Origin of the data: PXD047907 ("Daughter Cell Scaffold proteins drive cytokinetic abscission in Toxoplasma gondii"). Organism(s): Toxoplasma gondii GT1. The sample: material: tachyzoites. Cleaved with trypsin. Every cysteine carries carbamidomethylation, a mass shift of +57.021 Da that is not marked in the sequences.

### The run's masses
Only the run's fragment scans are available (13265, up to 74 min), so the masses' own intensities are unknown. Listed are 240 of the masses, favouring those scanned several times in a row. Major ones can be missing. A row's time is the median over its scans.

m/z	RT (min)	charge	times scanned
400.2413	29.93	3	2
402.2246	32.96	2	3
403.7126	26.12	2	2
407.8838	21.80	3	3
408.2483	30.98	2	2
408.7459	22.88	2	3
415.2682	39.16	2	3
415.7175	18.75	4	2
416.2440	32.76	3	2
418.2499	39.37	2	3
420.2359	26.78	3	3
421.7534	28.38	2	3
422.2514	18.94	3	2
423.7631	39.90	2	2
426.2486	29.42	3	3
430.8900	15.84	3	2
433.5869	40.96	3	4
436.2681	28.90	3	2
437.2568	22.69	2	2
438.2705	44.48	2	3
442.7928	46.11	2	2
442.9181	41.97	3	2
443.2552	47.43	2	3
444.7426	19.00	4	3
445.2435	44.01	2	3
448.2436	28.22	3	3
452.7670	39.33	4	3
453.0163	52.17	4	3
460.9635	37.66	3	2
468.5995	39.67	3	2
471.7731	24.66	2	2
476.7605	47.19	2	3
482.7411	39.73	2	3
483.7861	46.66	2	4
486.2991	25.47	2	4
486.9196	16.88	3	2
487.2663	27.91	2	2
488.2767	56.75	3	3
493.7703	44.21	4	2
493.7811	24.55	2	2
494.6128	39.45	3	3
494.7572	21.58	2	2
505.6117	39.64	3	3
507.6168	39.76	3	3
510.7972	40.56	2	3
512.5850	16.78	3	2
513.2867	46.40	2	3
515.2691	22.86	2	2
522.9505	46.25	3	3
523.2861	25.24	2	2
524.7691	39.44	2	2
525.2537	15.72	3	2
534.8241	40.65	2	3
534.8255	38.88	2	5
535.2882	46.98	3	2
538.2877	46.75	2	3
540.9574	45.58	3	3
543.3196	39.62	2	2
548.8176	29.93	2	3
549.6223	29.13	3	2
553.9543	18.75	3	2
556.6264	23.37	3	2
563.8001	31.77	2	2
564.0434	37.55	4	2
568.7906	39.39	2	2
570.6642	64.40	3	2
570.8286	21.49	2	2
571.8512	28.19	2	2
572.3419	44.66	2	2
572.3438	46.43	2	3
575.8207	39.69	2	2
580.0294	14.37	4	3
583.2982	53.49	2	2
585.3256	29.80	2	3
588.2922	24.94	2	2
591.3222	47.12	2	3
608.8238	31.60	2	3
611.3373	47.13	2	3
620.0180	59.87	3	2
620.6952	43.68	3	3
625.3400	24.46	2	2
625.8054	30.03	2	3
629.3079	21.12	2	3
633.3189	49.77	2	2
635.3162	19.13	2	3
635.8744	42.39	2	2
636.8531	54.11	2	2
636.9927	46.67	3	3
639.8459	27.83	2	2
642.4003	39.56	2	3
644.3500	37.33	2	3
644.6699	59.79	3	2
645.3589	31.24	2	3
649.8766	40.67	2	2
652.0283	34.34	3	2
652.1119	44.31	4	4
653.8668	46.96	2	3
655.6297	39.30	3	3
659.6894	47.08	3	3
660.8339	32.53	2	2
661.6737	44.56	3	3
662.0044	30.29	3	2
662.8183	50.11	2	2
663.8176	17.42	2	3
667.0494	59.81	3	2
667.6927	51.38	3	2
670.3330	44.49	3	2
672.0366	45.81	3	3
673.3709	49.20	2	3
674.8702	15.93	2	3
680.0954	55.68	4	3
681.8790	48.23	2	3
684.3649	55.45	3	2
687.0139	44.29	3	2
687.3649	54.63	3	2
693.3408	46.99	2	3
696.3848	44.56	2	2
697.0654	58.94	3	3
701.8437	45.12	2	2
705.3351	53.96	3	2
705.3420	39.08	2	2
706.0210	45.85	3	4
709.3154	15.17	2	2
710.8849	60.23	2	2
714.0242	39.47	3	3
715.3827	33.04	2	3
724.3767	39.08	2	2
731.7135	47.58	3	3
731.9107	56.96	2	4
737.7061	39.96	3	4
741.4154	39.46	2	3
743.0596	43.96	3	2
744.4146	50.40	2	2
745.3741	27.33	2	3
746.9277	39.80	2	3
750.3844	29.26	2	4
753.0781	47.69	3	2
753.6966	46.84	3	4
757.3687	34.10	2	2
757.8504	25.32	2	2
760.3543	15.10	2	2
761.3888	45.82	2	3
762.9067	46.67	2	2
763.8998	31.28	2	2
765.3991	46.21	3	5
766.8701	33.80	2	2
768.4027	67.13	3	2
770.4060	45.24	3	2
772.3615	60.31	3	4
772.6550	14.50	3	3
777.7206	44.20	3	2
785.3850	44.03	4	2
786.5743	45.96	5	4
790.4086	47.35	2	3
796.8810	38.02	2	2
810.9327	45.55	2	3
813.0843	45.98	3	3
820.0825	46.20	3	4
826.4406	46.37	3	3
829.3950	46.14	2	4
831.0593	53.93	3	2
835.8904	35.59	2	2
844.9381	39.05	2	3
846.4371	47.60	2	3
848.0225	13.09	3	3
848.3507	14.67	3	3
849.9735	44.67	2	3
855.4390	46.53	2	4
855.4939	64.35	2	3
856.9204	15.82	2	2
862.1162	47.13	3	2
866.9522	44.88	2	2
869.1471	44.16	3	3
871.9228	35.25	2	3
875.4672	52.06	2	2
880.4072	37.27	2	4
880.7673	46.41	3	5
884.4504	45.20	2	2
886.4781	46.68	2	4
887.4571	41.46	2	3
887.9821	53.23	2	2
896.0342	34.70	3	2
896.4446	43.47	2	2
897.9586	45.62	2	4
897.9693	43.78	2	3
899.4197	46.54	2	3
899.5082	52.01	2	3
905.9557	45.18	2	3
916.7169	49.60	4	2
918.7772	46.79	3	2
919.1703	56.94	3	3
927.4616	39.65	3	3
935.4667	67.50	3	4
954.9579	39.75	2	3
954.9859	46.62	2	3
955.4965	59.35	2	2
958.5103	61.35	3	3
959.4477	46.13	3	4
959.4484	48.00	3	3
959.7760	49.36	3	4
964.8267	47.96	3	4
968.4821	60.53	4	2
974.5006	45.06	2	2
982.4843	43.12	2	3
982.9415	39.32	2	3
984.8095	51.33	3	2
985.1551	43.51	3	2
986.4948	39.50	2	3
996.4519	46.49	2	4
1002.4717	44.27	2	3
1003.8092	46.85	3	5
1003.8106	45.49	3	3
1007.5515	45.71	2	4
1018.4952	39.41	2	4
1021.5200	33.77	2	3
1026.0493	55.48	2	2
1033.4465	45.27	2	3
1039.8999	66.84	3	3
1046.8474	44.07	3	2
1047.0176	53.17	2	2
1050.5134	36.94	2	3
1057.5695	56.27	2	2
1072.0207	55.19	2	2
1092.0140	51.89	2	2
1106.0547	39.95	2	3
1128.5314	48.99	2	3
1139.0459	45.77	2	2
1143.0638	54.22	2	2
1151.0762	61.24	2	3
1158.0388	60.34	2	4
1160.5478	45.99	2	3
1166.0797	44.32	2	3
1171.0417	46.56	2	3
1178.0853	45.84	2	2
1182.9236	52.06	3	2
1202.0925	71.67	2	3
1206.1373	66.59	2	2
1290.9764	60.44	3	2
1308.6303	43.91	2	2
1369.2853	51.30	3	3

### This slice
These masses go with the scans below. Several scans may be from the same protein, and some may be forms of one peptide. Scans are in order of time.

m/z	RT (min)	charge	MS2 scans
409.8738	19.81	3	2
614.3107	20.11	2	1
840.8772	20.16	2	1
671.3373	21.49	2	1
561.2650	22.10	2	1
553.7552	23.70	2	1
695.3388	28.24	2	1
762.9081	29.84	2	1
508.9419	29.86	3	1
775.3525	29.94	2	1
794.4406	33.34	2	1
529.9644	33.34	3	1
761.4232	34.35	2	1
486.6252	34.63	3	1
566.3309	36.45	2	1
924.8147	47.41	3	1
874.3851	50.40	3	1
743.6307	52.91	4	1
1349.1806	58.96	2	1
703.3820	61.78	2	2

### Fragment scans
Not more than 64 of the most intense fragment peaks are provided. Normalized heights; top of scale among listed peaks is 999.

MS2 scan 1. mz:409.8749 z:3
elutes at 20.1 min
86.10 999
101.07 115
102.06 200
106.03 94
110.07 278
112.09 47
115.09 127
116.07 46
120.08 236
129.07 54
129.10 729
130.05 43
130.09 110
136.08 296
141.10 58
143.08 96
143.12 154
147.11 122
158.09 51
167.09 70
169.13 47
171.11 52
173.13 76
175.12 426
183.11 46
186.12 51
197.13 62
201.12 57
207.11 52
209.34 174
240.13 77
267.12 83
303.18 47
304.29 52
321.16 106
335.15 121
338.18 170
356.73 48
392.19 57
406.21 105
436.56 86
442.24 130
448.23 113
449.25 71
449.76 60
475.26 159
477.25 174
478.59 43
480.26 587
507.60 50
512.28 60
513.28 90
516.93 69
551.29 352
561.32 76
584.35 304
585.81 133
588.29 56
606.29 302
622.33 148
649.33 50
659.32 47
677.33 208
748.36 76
Shortlist:
#1 KGGYAEAAAAYR (prob. 0.99)
From: peptidylprolyl isomerase (TGGT1_283850, S7UMS7)
Fragment annotation: 102.06 [immonium E], 112.09 [immonium R-NH3], 136.08 [immonium Y], 158.09 [y1-NH3+], 175.12 [y1+], 186.12 [b2+], 321.16 [y2-NH3+], 338.18 [y2+], 392.19 [y3-NH3+], 406.21 [b4+], 477.25 [b5+], 480.26 [y4+], 551.29 [y5+], 606.29 [b6+], 622.33 [y6+], 649.33 [a7+], 659.32 [b7-H2O+], 677.33 [b7+], 748.36 [b8+]

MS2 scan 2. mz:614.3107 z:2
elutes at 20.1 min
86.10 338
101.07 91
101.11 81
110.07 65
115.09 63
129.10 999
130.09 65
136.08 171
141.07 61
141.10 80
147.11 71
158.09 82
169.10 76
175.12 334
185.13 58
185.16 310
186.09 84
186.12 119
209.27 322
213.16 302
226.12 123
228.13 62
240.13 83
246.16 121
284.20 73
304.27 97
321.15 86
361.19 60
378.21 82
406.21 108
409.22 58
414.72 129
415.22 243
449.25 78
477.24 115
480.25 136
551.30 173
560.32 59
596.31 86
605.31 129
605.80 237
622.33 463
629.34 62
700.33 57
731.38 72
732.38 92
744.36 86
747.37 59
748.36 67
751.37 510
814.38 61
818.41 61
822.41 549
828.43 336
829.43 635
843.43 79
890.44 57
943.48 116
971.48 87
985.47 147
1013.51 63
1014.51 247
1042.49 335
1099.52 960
Same neutral mass as scan 1, in a different charge state and at about the same time. The peaks in common include that scan's b2+, b4+, b5+, b8+, y1+, y4+, y5+ and y6+.
Shortlist:
#1 KGGYAEAAAAYR (prob. 0.99)
From: peptidylprolyl isomerase (TGGT1_283850, S7UMS7)
Fragment annotation: 101.11 [a1+], 136.08 [immonium Y], 158.09 [y1-NH3+], 169.10 [b2-NH3+], 175.12 [y1+], 186.12 [b2+], 226.12 [b3-NH3+], 321.15 [y2-NH3+], 378.21 [a4+], 406.21 [b4+], 409.22 [y3+], 449.25 [a5+], 477.24 [b5+], 480.25 [y4+], 551.30 [y5+], 605.31 [p-H2O++], 605.80 [p-NH3++], 622.33 [y6+], 748.36 [b8+], 751.37 [y7+], 822.41 [y8+], 890.44 [b10+], 985.47 [y9+], 1042.49 [y10+], 1099.52 [y11+]
Probably mixed in: VLANPGNSQVAR (2+), giving 213.16 [b2+], 246.16 [y2+], 284.20 [b3+], 560.32 [y5+], 731.38 [y7+], 828.43 [y8+], 1013.51 [y10+]

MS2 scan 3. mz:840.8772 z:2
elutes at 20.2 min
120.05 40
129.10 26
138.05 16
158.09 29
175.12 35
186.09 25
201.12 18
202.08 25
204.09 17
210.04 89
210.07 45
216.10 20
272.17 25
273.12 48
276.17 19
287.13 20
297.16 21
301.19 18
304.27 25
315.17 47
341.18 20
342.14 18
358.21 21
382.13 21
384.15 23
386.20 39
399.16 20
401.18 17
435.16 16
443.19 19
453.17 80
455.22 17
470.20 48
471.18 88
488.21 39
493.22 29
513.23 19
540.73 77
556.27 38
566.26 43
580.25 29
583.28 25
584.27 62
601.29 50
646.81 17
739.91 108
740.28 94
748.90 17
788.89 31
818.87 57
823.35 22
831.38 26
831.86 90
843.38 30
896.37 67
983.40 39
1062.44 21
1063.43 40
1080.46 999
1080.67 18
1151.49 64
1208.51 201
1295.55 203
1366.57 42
Shortlist:
#1 ISNASGAPSGVCSGCTR (prob. 0.99)
From: Uncharacterized protein (TGGT1_209280, S7UJE9)
Fragment annotation: 158.09 [y1-NH3+], 175.12 [y1+], 186.09 [int. NA], 201.12 [b2+], 202.08 [int. SN], 216.10 [int. ASG], 273.12 [int. SNA], 276.17 [y2+], 287.13 [int. ASGA], 297.16 [b3-H2O+], 315.17 [b3+], 341.18 [int. PSGV], 358.21 [a4+], 386.20 [b4+], 455.22 [b5-H2O+], 493.22 [y4+], 513.23 [b6-NH3+], 540.73 [y10++], 580.25 [y5+], 583.28 [b7-H2O+], 584.27 [b7-NH3+], 601.29 [b7+], 740.28 [y6+], 831.86 [p-H2O++], 896.37 [y8+], 983.40 [y9+], 1062.44 [y10-H2O+], 1063.43 [y10-NH3+], 1080.46 [y10+], 1151.49 [y11+], 1208.51 [y12+], 1295.55 [y13+], 1366.57 [y14+]

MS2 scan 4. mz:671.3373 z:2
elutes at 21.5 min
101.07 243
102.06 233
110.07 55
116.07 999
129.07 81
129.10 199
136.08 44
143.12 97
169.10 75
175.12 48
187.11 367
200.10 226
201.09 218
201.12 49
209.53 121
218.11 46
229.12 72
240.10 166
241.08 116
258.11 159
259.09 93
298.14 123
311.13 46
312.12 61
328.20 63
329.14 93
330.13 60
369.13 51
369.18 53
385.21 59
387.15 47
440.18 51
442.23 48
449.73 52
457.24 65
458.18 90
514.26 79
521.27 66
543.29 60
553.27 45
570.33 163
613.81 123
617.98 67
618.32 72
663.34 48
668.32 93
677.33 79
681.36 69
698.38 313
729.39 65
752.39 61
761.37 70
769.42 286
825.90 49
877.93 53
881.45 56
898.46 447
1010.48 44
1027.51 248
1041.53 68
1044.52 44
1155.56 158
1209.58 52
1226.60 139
Shortlist:
#1 KAQELQAEEQAP (prob. 0.99)
From: Proteasome subunit alpha type (TGGT1_239500, A0A125YQC3)
Fragment annotation: 101.07 [immonium Q], 102.06 [immonium E], 116.07 [y1+], 169.10 [y2-H2O+], 187.11 [y2+], 200.10 [int. AQ], 201.09 [int. AE], 240.10 [int. QE-H2O], 241.08 [int. EE-H2O], 258.11 [int. QE], 259.09 [int. EE], 298.14 [y3-NH3+], 311.13 [int. AQE-H2O], 312.12 [int. AEE-H2O], 328.20 [b3+], 329.14 [int. AQE], 330.13 [int. AEE], 385.21 [b7++], 387.15 [int. EEQ], 442.23 [int. AQEL], 449.73 [b8++], 457.24 [b4+], 514.26 [b9++], 570.33 [b5+], 613.81 [b11++], 681.36 [b6-NH3+], 698.38 [b6+], 752.39 [b7-NH3+], 769.42 [b7+], 898.46 [b8+], 1010.48 [b9-NH3+], 1027.51 [b9+], 1155.56 [b10+], 1209.58 [b11-NH3+], 1226.60 [b11+]

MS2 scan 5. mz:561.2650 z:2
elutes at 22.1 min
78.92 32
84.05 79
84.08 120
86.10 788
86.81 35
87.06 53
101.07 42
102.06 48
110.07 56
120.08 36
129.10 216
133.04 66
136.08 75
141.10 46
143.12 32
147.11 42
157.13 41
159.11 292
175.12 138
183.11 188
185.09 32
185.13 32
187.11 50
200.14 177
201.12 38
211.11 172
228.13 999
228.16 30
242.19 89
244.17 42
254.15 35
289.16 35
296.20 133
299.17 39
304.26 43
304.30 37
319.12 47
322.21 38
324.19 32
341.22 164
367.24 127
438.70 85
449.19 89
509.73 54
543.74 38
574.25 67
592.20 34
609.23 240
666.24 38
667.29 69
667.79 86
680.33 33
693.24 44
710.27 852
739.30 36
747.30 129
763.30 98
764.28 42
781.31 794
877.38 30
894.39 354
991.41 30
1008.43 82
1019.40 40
Shortlist:
#1 LNLATCCNR (prob. 0.99)
From: peptidylprolyl isomerase (TGGT1_283850, S7UMS7)
Fragment annotation: 86.10 [immonium L/I], 87.06 [immonium N], 133.04 [immonium C(cam)], 157.13 [int. LA-CO], 175.12 [y1+], 185.13 [int. LA], 200.14 [a2+], 211.11 [b2-NH3+], 228.13 [b2+], 289.16 [y2+], 299.17 [int. NLA], 324.19 [b3-NH3+], 341.22 [b3+], 438.70 [y7-H2O++], 449.19 [y3+], 592.20 [y4-NH3+], 609.23 [y4+], 693.24 [y5-NH3+], 710.27 [y5+], 763.30 [y6-H2O+], 764.28 [y6-NH3+], 781.31 [y6+], 894.39 [y7+], 991.41 [y8-NH3+], 1008.43 [y8+]

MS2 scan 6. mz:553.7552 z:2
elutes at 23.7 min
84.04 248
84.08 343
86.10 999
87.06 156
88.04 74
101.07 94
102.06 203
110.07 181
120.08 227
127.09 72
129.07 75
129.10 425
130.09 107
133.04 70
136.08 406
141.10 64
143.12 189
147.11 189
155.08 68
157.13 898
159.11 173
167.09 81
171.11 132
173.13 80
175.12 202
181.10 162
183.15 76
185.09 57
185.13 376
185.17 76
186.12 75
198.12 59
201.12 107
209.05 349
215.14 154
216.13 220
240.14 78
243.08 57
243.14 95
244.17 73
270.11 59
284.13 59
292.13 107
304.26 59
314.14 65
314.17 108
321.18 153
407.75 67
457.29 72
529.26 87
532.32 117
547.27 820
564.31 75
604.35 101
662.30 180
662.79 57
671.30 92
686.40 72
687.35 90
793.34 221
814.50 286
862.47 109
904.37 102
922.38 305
Shortlist:
#1 ALEMDPESSK (prob. 0.99)
From: peptidylprolyl isomerase (TGGT1_283850, S7UMS7)
Fragment annotation: 84.04 [immonium E-H2O], 84.08 [immonium K-NH3], 86.10 [immonium L/I], 88.04 [immonium D], 102.06 [immonium E], 129.10 [y1-H2O+], 130.09 [y1-NH3+], 147.11 [y1+], 157.13 [a2+], 185.13 [b2+], 215.14 [int. LE-CO], 216.13 [y2-H2O+], 243.14 [int. LE], 314.14 [int. PES], 314.17 [b3+], 321.18 [y3+], 529.26 [y5-H2O+], 547.27 [y5+], 662.30 [y6+], 793.34 [y7+], 904.37 [y8-H2O+], 922.38 [y8+]

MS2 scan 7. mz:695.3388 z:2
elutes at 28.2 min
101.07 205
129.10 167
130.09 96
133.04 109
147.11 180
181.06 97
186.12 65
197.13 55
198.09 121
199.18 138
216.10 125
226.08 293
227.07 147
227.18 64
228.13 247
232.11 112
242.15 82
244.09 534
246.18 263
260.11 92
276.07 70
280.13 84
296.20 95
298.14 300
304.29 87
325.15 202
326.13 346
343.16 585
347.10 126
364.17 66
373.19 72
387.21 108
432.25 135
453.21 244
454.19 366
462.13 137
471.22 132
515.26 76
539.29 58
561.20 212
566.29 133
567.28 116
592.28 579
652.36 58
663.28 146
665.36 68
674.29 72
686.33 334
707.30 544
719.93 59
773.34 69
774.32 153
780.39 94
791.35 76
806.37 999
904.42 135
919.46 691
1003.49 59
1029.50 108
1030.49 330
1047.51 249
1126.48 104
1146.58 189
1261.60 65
Shortlist:
#1 QDVQIVDCGEVK (prob. 0.99)
From: peptidylprolyl isomerase (TGGT1_283850, S7UMS7)
Fragment annotation: 101.07 [a1+], 129.10 [y1-H2O+], 130.09 [y1-NH3+], 133.04 [immonium C(cam)], 147.11 [y1+], 216.10 [a2+], 226.08 [b2-H2O+], 227.07 [b2-NH3+], 228.13 [int. VQ], 242.15 [int. QI], 244.09 [b2+], 246.18 [y2+], 276.07 [int. DC], 325.15 [b3-H2O+], 326.13 [b3-NH3+], 343.16 [b3+], 347.10 [int. CGE], 432.25 [y4+], 453.21 [b4-H2O+], 454.19 [b4-NH3+], 471.22 [b4+], 515.26 [y9-H2O++], 566.29 [b5-H2O+], 567.28 [b5-NH3+], 592.28 [y5+], 665.36 [b6-H2O+], 686.33 [p-H2O++], 707.30 [y6+], 780.39 [b7-H2O+], 806.37 [y7+], 919.46 [y8+], 1029.50 [y9-H2O+], 1030.49 [y9-NH3+], 1047.51 [y9+], 1126.48 [b10-H2O+], 1146.58 [y10+], 1261.60 [y11+]

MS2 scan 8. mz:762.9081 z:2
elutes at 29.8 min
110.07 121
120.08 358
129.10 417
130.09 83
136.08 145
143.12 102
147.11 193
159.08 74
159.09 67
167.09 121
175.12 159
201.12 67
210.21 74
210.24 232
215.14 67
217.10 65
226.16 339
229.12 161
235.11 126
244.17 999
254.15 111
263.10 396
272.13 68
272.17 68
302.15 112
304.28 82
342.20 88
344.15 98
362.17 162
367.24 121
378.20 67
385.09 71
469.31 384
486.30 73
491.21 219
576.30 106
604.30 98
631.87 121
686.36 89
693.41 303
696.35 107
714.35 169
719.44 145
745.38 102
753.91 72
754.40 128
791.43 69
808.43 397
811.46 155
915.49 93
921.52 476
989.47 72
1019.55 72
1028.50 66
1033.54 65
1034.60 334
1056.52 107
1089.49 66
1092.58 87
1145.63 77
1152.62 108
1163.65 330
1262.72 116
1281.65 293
Shortlist:
#1 FDVELLDSHPKPK (prob. 0.99)
From: peptidylprolyl isomerase (TGGT1_283850, S7UMS7)
Fragment annotation: 110.07 [immonium H], 120.08 [immonium F], 129.10 [y1-H2O+], 130.09 [y1-NH3+], 147.11 [y1+], 201.12 [int. VE-CO], 226.16 [y2-H2O+], 229.12 [int. VE], 235.11 [a2+], 244.17 [y2+], 263.10 [b2+], 342.20 [int. VEL], 362.17 [b3+], 469.31 [y4+], 491.21 [b4+], 576.30 [a5+], 604.30 [b5+], 631.87 [y11++], 693.41 [y6+], 753.91 [p-H2O++], 754.40 [p-NH3++], 808.43 [y7+], 921.52 [y8+], 1028.50 [a9+], 1034.60 [y9+], 1056.52 [b9+], 1145.63 [y10-H2O+], 1163.65 [y10+], 1262.72 [y11+], 1281.65 [b11+]

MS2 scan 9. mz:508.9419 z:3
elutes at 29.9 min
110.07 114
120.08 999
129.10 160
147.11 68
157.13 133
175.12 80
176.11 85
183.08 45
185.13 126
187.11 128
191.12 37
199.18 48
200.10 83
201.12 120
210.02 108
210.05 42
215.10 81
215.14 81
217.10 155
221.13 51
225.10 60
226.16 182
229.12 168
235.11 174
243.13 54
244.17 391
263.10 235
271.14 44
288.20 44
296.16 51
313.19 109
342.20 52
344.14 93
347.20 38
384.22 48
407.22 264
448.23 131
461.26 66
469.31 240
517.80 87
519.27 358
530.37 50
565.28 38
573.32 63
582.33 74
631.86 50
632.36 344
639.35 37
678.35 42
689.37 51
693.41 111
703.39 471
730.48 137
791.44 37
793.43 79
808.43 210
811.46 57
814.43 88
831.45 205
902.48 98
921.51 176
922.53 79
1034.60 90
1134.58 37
Same neutral mass as scan 8, in a different charge state and at about the same time. Recurring here: scan 8's y1+, y2+, y4+, y6+, y7+, y8+, y9+ and y11++.
Shortlist:
#1 FDVELLDSHPKPK (prob. 0.99)
From: peptidylprolyl isomerase (TGGT1_283850, S7UMS7)
Fragment annotation: 110.07 [immonium H], 120.08 [immonium F], 129.10 [y1-H2O+], 147.11 [y1+], 226.16 [y2-H2O+], 235.11 [a2+], 244.17 [y2+], 263.10 [b2+], 342.20 [int. VEL], 344.14 [int. DVE], 347.20 [y6++], 461.26 [y8++], 469.31 [y4+], 517.80 [y9++], 573.32 [y10-H2O++], 582.33 [y10++], 631.86 [y11++], 689.37 [y12++], 693.41 [y6+], 808.43 [y7+], 921.51 [y8+], 1034.60 [y9+]
Probably mixed in: LAQALACLR (2+), giving 175.12 [y1+], 185.13 [b2+], 288.20 [y2+], 313.19 [b3+], 384.22 [b4+], 448.23 [y3+], 519.27 [y4+], 632.36 [y5+], 703.39 [y6+], 831.45 [y7+], 902.48 [y8+]

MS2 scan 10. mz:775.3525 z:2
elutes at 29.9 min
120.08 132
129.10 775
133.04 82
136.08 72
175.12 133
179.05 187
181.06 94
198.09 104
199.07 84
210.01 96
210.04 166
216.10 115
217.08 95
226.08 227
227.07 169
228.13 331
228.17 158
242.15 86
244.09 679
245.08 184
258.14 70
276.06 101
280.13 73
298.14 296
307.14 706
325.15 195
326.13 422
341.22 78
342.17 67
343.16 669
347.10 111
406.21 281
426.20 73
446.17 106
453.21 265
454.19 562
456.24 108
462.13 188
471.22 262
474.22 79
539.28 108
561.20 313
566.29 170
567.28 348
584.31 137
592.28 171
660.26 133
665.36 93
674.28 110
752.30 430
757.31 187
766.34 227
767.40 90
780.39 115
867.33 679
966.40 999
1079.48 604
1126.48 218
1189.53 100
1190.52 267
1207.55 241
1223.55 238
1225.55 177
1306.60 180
Against scan 7, this peptide measures about 160.03 Da heavier. Recurring here: scan 7's b2+, b3+ and b4+. Moved by the same mass: that scan's y1+ to 307.14 (y2+ here), y2+ to 406.21 (y3+ here), y4+ to 592.28 (y5+ here), y5+ to 752.30 (y6+ here), y6+ to 867.33 (y7+ here).
Shortlist:
#1 QDVQIVDCGEVKC (prob. 0.99)
From: peptidylprolyl isomerase (TGGT1_283850, S7UMS7)
Fragment annotation: 133.04 [immonium C(cam)], 179.05 [y1+], 216.10 [a2+], 226.08 [b2-H2O+], 227.07 [b2-NH3+], 228.13 [int. VQ], 228.17 [int. VK], 242.15 [int. QI], 244.09 [b2+], 276.06 [int. DC], 307.14 [y2+], 325.15 [b3-H2O+], 326.13 [b3-NH3+], 341.22 [int. VQI], 343.16 [b3+], 347.10 [int. CGE], 406.21 [y3+], 446.17 [int. CGEV], 453.21 [b4-H2O+], 454.19 [b4-NH3+], 456.24 [int. DVQI], 462.13 [int. DCGE], 471.22 [b4+], 566.29 [b5-H2O+], 567.28 [b5-NH3+], 584.31 [b5+], 592.28 [y5+], 665.36 [b6-H2O+], 752.30 [y6+], 766.34 [p-H2O++], 780.39 [b7-H2O+], 867.33 [y7+], 966.40 [y8+], 1079.48 [y9+], 1126.48 [b10-H2O+], 1189.53 [y10-H2O+], 1190.52 [y10-NH3+], 1207.55 [y10+], 1225.55 [b11-H2O+], 1306.60 [y11+]

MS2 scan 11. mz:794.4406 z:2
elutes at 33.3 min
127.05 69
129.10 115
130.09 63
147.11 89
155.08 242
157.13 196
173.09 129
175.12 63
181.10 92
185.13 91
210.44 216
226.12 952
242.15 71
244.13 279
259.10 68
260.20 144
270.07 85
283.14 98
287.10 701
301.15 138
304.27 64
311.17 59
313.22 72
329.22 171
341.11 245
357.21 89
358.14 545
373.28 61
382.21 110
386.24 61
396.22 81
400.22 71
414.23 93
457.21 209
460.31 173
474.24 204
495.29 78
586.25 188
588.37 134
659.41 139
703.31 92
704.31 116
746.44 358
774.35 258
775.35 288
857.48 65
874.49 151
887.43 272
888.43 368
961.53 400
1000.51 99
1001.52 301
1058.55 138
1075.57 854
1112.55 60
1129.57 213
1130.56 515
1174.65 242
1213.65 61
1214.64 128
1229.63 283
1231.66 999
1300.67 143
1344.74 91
Shortlist:
#1 ATAIGVNSQSAQSILK (prob. 0.99)
From: Proteasome subunit alpha type (TGGT1_239500, A0A125YQC3)
Fragment annotation: 129.10 [y1-H2O+], 130.09 [y1-NH3+], 147.11 [y1+], 155.08 [b2-H2O+], 157.13 [int. AI-CO], 173.09 [b2+], 185.13 [int. AI], 226.12 [b3-H2O+], 242.15 [int. AIG], 244.13 [b3+], 260.20 [y2+], 283.14 [int. VNS-H2O], 301.15 [int. VNS], 329.22 [a4+], 357.21 [b4+], 373.28 [y3+], 386.24 [a5+], 396.22 [b5-H2O+], 400.22 [int. AQSI], 414.23 [b5+], 460.31 [y4+], 495.29 [b6-H2O+], 588.37 [y5+], 659.41 [y6+], 746.44 [y7+], 874.49 [y8+], 961.53 [y9+], 1000.51 [b11+], 1058.55 [y10-NH3+], 1075.57 [y10+], 1174.65 [y11+], 1213.65 [y12-H2O+], 1214.64 [y12-NH3+], 1231.66 [y12+], 1344.74 [y13+]

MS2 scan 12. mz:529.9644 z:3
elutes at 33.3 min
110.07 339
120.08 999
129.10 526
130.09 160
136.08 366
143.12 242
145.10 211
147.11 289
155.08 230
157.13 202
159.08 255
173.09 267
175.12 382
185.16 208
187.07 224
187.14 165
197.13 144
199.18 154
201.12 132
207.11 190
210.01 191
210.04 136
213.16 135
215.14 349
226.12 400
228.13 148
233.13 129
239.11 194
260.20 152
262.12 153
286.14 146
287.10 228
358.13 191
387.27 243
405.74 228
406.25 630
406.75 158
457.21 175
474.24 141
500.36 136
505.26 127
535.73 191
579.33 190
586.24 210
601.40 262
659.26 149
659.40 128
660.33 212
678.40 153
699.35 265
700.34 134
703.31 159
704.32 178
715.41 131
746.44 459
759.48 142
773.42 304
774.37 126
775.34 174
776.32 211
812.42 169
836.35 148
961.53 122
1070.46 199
Same neutral mass as scan 11, in a different charge state and at about the same time. Shared peaks include scan 11's b2+, y1+, y2+, y6+, y7+ and y9+.
Shortlist:
#1 ATAIGVNSQSAQSILK (prob. 0.90)
From: Proteasome subunit alpha type (TGGT1_239500, A0A125YQC3)
Fragment annotation: 129.10 [y1-H2O+], 130.09 [y1-NH3+], 145.10 [a2+], 147.11 [y1+], 155.08 [b2-H2O+], 173.09 [b2+], 187.14 [y3++], 226.12 [b3-H2O+], 260.20 [y2+], 659.40 [y6+], 746.44 [y7+], 961.53 [y9+]

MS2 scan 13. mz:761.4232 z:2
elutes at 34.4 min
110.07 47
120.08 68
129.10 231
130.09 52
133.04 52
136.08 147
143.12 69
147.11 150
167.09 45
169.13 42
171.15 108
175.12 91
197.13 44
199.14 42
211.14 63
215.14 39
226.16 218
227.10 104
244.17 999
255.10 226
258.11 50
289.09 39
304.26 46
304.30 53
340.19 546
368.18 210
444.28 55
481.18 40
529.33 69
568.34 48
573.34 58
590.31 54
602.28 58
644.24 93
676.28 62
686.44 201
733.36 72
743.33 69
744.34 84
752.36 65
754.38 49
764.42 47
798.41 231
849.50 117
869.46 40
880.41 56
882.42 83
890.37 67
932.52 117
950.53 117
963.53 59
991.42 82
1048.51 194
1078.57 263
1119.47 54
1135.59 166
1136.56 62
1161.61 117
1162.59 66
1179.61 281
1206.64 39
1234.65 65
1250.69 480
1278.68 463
Shortlist:
#1 RVVFALYNDTVPK (prob. 0.99)
From: peptidylprolyl isomerase (TGGT1_283850, S7UMS7)
Fragment annotation: 120.08 [immonium F], 129.10 [y1-H2O+], 130.09 [y1-NH3+], 136.08 [immonium Y], 147.11 [y1+], 226.16 [y2-H2O+], 244.17 [y2+], 444.28 [y4+], 573.34 [b5+], 590.31 [b10++], 686.44 [b6+], 849.50 [b7+], 1078.57 [b9+], 1161.61 [b10-H2O+], 1162.59 [b10-NH3+], 1179.61 [b10+], 1250.69 [a11+], 1278.68 [b11+]

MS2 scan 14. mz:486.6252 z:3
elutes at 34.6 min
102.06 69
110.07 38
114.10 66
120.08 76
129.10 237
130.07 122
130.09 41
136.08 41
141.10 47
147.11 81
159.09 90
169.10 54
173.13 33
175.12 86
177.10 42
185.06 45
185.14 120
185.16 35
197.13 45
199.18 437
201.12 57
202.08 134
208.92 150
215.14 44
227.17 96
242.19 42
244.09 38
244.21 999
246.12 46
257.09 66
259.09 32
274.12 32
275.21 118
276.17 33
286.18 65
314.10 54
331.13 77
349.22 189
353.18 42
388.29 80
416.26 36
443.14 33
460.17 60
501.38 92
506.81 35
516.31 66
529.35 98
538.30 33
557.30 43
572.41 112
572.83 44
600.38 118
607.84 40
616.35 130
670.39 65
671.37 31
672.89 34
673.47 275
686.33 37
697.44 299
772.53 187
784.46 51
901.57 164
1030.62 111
Shortlist:
#1 LLSNEEVTALIKK (prob. 0.99)
From: Proteasome subunit alpha type (TGGT1_239500, A0A125YQC3)
Fragment annotation: 102.06 [immonium E], 129.10 [y1-H2O+], 130.09 [y1-NH3+], 147.11 [y1+], 199.18 [a2+], 227.17 [b2+], 275.21 [y2+], 286.18 [int. TAL], 331.13 [int. SNE], 388.29 [y3+], 460.17 [int. SNEE], 501.38 [y4+], 506.81 [y9-H2O++], 572.41 [y5+], 572.83 [y10++], 607.84 [y11-NH3++], 616.35 [y11++], 672.89 [y12++], 673.47 [y6+], 686.33 [b6+], 772.53 [y7+], 901.57 [y8+], 1030.62 [y9+]

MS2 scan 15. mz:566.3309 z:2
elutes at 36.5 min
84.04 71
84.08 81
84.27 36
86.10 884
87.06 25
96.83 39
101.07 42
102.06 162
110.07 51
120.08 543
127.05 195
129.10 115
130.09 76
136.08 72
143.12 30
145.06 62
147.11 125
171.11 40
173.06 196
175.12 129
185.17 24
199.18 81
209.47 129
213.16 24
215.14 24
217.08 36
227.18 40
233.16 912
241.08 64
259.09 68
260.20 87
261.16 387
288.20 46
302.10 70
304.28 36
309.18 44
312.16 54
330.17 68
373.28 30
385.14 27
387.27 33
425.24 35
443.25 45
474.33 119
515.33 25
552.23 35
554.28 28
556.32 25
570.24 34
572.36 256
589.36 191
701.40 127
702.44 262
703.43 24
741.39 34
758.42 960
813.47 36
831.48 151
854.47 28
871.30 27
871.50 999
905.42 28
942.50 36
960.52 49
Shortlist:
#1 FIIGEGQVIR (prob. 0.99)
From: peptidylprolyl isomerase (TGGT1_283850, S7UMS7)
Fragment annotation: 84.04 [immonium E-H2O], 86.10 [immonium L/I], 101.07 [immonium Q], 102.06 [immonium E], 120.08 [immonium F], 143.12 [int. IG-CO], 171.11 [int. IG], 175.12 [y1+], 185.17 [int. VI-CO], 199.18 [int. II-CO], 213.16 [int. VI], 227.18 [int. II], 233.16 [a2+], 261.16 [b2+], 288.20 [y2+], 387.27 [y3+], 515.33 [y4+], 572.36 [y5+], 701.40 [y6+], 741.39 [y7-NH3+], 758.42 [y7+], 854.47 [y8-NH3+], 871.50 [y8+]

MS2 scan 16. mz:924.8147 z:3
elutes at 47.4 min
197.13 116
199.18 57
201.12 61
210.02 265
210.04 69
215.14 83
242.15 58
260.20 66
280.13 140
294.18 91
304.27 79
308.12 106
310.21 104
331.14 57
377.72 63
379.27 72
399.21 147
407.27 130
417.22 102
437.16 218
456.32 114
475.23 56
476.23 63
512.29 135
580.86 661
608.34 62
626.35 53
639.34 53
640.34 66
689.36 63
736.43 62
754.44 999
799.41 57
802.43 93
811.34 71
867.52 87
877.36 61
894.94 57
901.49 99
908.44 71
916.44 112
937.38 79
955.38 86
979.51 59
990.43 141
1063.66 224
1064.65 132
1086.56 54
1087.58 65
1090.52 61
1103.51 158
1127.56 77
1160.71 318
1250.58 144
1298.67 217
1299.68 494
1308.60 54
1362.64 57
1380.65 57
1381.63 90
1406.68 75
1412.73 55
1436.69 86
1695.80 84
Shortlist:
#1 AMLTIQPDYGYGASGSPPVIPPNSVLK (prob. 0.90)
From: peptidylprolyl isomerase (TGGT1_283850, S7UMS7)
Fragment annotation: 215.14 [y4-NH3++], 260.20 [y2+], 294.18 [int. PPV], 310.21 [int. PVI], 377.72 [y7++], 399.21 [b4-H2O+], 407.27 [int. PPVI], 417.22 [b4+], 512.29 [b5-H2O+], 580.86 [y11++], 608.34 [int. PPNSVL], 640.34 [b6-H2O+], 736.43 [y7-H2O+], 754.44 [y7+], 867.52 [y8+], 1063.66 [y10+], 1090.52 [b10+], 1160.71 [y11+], 1381.63 [b13+]

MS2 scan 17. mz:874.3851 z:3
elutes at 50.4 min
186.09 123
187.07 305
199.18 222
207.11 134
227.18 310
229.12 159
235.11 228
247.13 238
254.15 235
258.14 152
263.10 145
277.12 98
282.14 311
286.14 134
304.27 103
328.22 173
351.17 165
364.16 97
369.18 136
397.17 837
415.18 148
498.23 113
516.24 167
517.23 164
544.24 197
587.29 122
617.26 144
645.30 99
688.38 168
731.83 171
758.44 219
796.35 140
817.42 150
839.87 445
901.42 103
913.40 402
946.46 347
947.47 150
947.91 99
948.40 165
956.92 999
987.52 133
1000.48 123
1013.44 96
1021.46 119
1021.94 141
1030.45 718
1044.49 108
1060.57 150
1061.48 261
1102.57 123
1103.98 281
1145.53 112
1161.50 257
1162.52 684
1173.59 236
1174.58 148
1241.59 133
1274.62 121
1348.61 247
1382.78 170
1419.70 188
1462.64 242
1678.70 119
Shortlist:
#1 EGLDFFSFSENWTDEEREQQK (prob. 0.99)
From: peptidylprolyl isomerase (TGGT1_283850, S7UMS7)
Fragment annotation: 187.07 [b2+], 207.11 [int. FS-CO], 229.12 [int. LD], 235.11 [int. FS], 258.14 [y2-NH3+], 263.10 [int. DF], 282.14 [b3-H2O+], 286.14 [int. GLD], 397.17 [b4-H2O+], 415.18 [b4+], 544.24 [b5-H2O+], 688.38 [y5+], 731.83 [y11++], 796.35 [b7+], 817.42 [y6+], 839.87 [y13++], 913.40 [y14++], 946.46 [y7+], 947.91 [y15-H2O++], 948.40 [y15-NH3++], 956.92 [y15++], 1021.46 [y16-H2O++], 1021.94 [y16-NH3++], 1030.45 [b9+], 1061.48 [y8+], 1103.98 [y17++], 1161.50 [y18++], 1162.52 [y9+], 1348.61 [y10+], 1462.64 [y11+], 1678.70 [y13+]

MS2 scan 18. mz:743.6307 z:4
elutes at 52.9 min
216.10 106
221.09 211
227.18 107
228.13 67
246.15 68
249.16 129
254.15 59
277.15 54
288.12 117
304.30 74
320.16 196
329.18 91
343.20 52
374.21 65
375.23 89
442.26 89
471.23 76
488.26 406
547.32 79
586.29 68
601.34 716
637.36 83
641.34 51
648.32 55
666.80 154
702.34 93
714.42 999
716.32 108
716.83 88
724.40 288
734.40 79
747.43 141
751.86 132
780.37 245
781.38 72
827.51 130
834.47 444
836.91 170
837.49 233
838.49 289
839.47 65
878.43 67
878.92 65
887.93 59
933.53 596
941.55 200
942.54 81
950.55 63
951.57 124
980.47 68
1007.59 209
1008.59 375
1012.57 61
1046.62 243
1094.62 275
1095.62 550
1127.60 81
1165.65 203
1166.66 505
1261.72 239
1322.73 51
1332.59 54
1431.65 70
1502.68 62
Shortlist:
#1 IYKVDDHVMCAVAGLTADANILINQAR (prob. 0.99)
From: Proteasome subunit alpha type (TGGT1_239500, A0A125YQC3)
Fragment annotation: 228.13 [int. VAG], 246.15 [y2+], 249.16 [a2+], 277.15 [b2+], 288.12 [int. TAD], 343.20 [int. KVD], 374.21 [y3+], 471.23 [y4-NH3+], 488.26 [y4+], 601.34 [y5+], 641.34 [y12-H2O++], 666.80 [b11++], 714.42 [y6+], 751.86 [b13++], 780.37 [b14++], 827.51 [y7+], 836.91 [b15++], 878.43 [b16-H2O++], 878.92 [b16-NH3++], 941.55 [y8+], 980.47 [b18++], 1012.57 [y9+], 1127.60 [y10+], 1332.59 [b11+], 1431.65 [b12+]

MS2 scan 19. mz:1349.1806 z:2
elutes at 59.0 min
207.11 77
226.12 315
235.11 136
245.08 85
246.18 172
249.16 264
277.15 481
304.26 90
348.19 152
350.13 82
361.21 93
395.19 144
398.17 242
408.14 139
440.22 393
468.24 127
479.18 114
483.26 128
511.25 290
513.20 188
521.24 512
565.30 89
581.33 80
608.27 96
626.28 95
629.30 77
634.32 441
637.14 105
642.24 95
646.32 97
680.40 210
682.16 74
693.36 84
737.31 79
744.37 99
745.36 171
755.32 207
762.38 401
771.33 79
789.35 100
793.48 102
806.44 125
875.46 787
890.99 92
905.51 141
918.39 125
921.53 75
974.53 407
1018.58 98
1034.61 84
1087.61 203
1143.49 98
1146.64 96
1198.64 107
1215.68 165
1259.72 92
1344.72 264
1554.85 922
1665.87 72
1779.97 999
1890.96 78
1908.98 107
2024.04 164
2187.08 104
Shortlist:
#1 YLYAYDEPQPIEQLVLQICDVK (prob. 0.99)
From: Proteasome subunit alpha type (TGGT1_239500, A0A125YQC3)
Fragment annotation: 207.11 [int. YA-CO], 226.12 [int. PQ], 235.11 [int. YA], 245.08 [int. DE], 246.18 [y2+], 249.16 [a2+], 277.15 [b2+], 348.19 [int. LYA], 350.13 [int. AYD], 361.21 [y3+], 398.17 [int. YAY], 408.14 [int. YDE], 440.22 [b3+], 468.24 [int. QPIE], 479.18 [int. AYDE], 483.26 [a4+], 511.25 [b4+], 513.20 [int. YAYD], 521.24 [y4+], 565.30 [int. PQPIE], 581.33 [int. PIEQL], 634.32 [y5+], 680.40 [int. PIEQLV], 693.36 [int. PQPIEQ], 744.37 [y6-H2O+], 745.36 [y6-NH3+], 762.38 [y6+], 771.33 [b6-H2O+], 789.35 [b6+], 875.46 [y7+], 918.39 [b7+], 974.53 [y8+], 1087.61 [y9+], 1143.49 [b9+], 1198.64 [y10-NH3+], 1215.68 [y10+], 1344.72 [y11+], 1554.85 [y13+], 1665.87 [y14-NH3+], 1779.97 [y15+], 2024.04 [y17+], 2187.08 [y18+]

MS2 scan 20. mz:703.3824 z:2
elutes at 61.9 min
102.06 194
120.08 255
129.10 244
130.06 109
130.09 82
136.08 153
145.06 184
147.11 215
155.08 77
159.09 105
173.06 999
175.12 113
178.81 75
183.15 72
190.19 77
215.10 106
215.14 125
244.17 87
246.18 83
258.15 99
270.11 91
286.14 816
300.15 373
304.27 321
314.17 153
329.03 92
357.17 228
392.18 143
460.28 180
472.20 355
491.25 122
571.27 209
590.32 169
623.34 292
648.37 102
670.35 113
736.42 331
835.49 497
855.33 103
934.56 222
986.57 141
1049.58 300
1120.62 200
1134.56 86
Shortlist:
#1 VDAAALELDHVPR (prob. 0.90)
From: Uncharacterized protein (TGGT1_209280, S7UJE9)
Fragment annotation: 102.06 [immonium E], 175.12 [y1+], 215.10 [b2+], 258.15 [a3+], 286.14 [b3+], 314.17 [int. ALE], 357.17 [b4+], 623.34 [y5+], 670.35 [b7+], 736.42 [y6+], 1049.58 [y9+], 1120.62 [y10+], 1134.56 [b11+]

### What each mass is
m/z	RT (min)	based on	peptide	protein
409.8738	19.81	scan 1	KGGYAEAAAAYR	peptidylprolyl isomerase (S7UMS7)
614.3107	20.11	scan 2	KGGYAEAAAAYR	peptidylprolyl isomerase (S7UMS7)
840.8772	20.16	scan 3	ISNASGAPSGVCSGCTR	Uncharacterized protein (S7UJE9)
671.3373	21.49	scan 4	KAQELQAEEQAP	Proteasome subunit alpha type (A0A125YQC3)
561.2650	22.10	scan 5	LNLATCCNR	peptidylprolyl isomerase (S7UMS7)
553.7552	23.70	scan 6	ALEMDPESSK	peptidylprolyl isomerase (S7UMS7)
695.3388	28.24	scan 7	QDVQIVDCGEVK	peptidylprolyl isomerase (S7UMS7)
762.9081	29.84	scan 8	FDVELLDSHPKPK	peptidylprolyl isomerase (S7UMS7)
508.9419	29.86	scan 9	FDVELLDSHPKPK	peptidylprolyl isomerase (S7UMS7)
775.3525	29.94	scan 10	QDVQIVDCGEVKC	peptidylprolyl isomerase (S7UMS7)
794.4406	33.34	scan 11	ATAIGVNSQSAQSILK	Proteasome subunit alpha type (A0A125YQC3)
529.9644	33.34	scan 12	ATAIGVNSQSAQSILK	Proteasome subunit alpha type (A0A125YQC3)
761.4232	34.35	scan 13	RVVFALYNDTVPK	peptidylprolyl isomerase (S7UMS7)
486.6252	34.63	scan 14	LLSNEEVTALIKK	Proteasome subunit alpha type (A0A125YQC3)
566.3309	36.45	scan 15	FIIGEGQVIR	peptidylprolyl isomerase (S7UMS7)
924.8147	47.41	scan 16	AMLTIQPDYGYGASGSPPVIPPNSVLK	peptidylprolyl isomerase (S7UMS7)
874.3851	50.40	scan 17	EGLDFFSFSENWTDEEREQQK	peptidylprolyl isomerase (S7UMS7)
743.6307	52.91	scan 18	IYKVDDHVMCAVAGLTADANILINQAR	Proteasome subunit alpha type (A0A125YQC3)
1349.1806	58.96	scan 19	YLYAYDEPQPIEQLVLQICDVK	Proteasome subunit alpha type (A0A125YQC3)
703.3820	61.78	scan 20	VDAAALELDHVPR	Uncharacterized protein (S7UJE9)

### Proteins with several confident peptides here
- Scans 1, 2, 5, 6, 7, 8, 9, 10, 13, 15, 16 and 17: 10 peptides of peptidylprolyl isomerase (TGGT1_283850, S7UMS7). These scans cover residues 91-100, 115-154, 181-213, 221-229, 243-252, 347-359 and 491-503 of its 503 residues.
- Scans 3 and 20: 2 peptides of Uncharacterized protein (TGGT1_209280, S7UJE9). These scans cover residues 848-864 and 1007-1019 of its 1602 residues.
- Scans 4, 11, 12, 14, 18 and 19: 5 peptides of Proteasome subunit alpha type (TGGT1_239500, A0A125YQC3). These scans cover residues 65-91, 97-118, 161-176 and 229-252 of its 252 residues.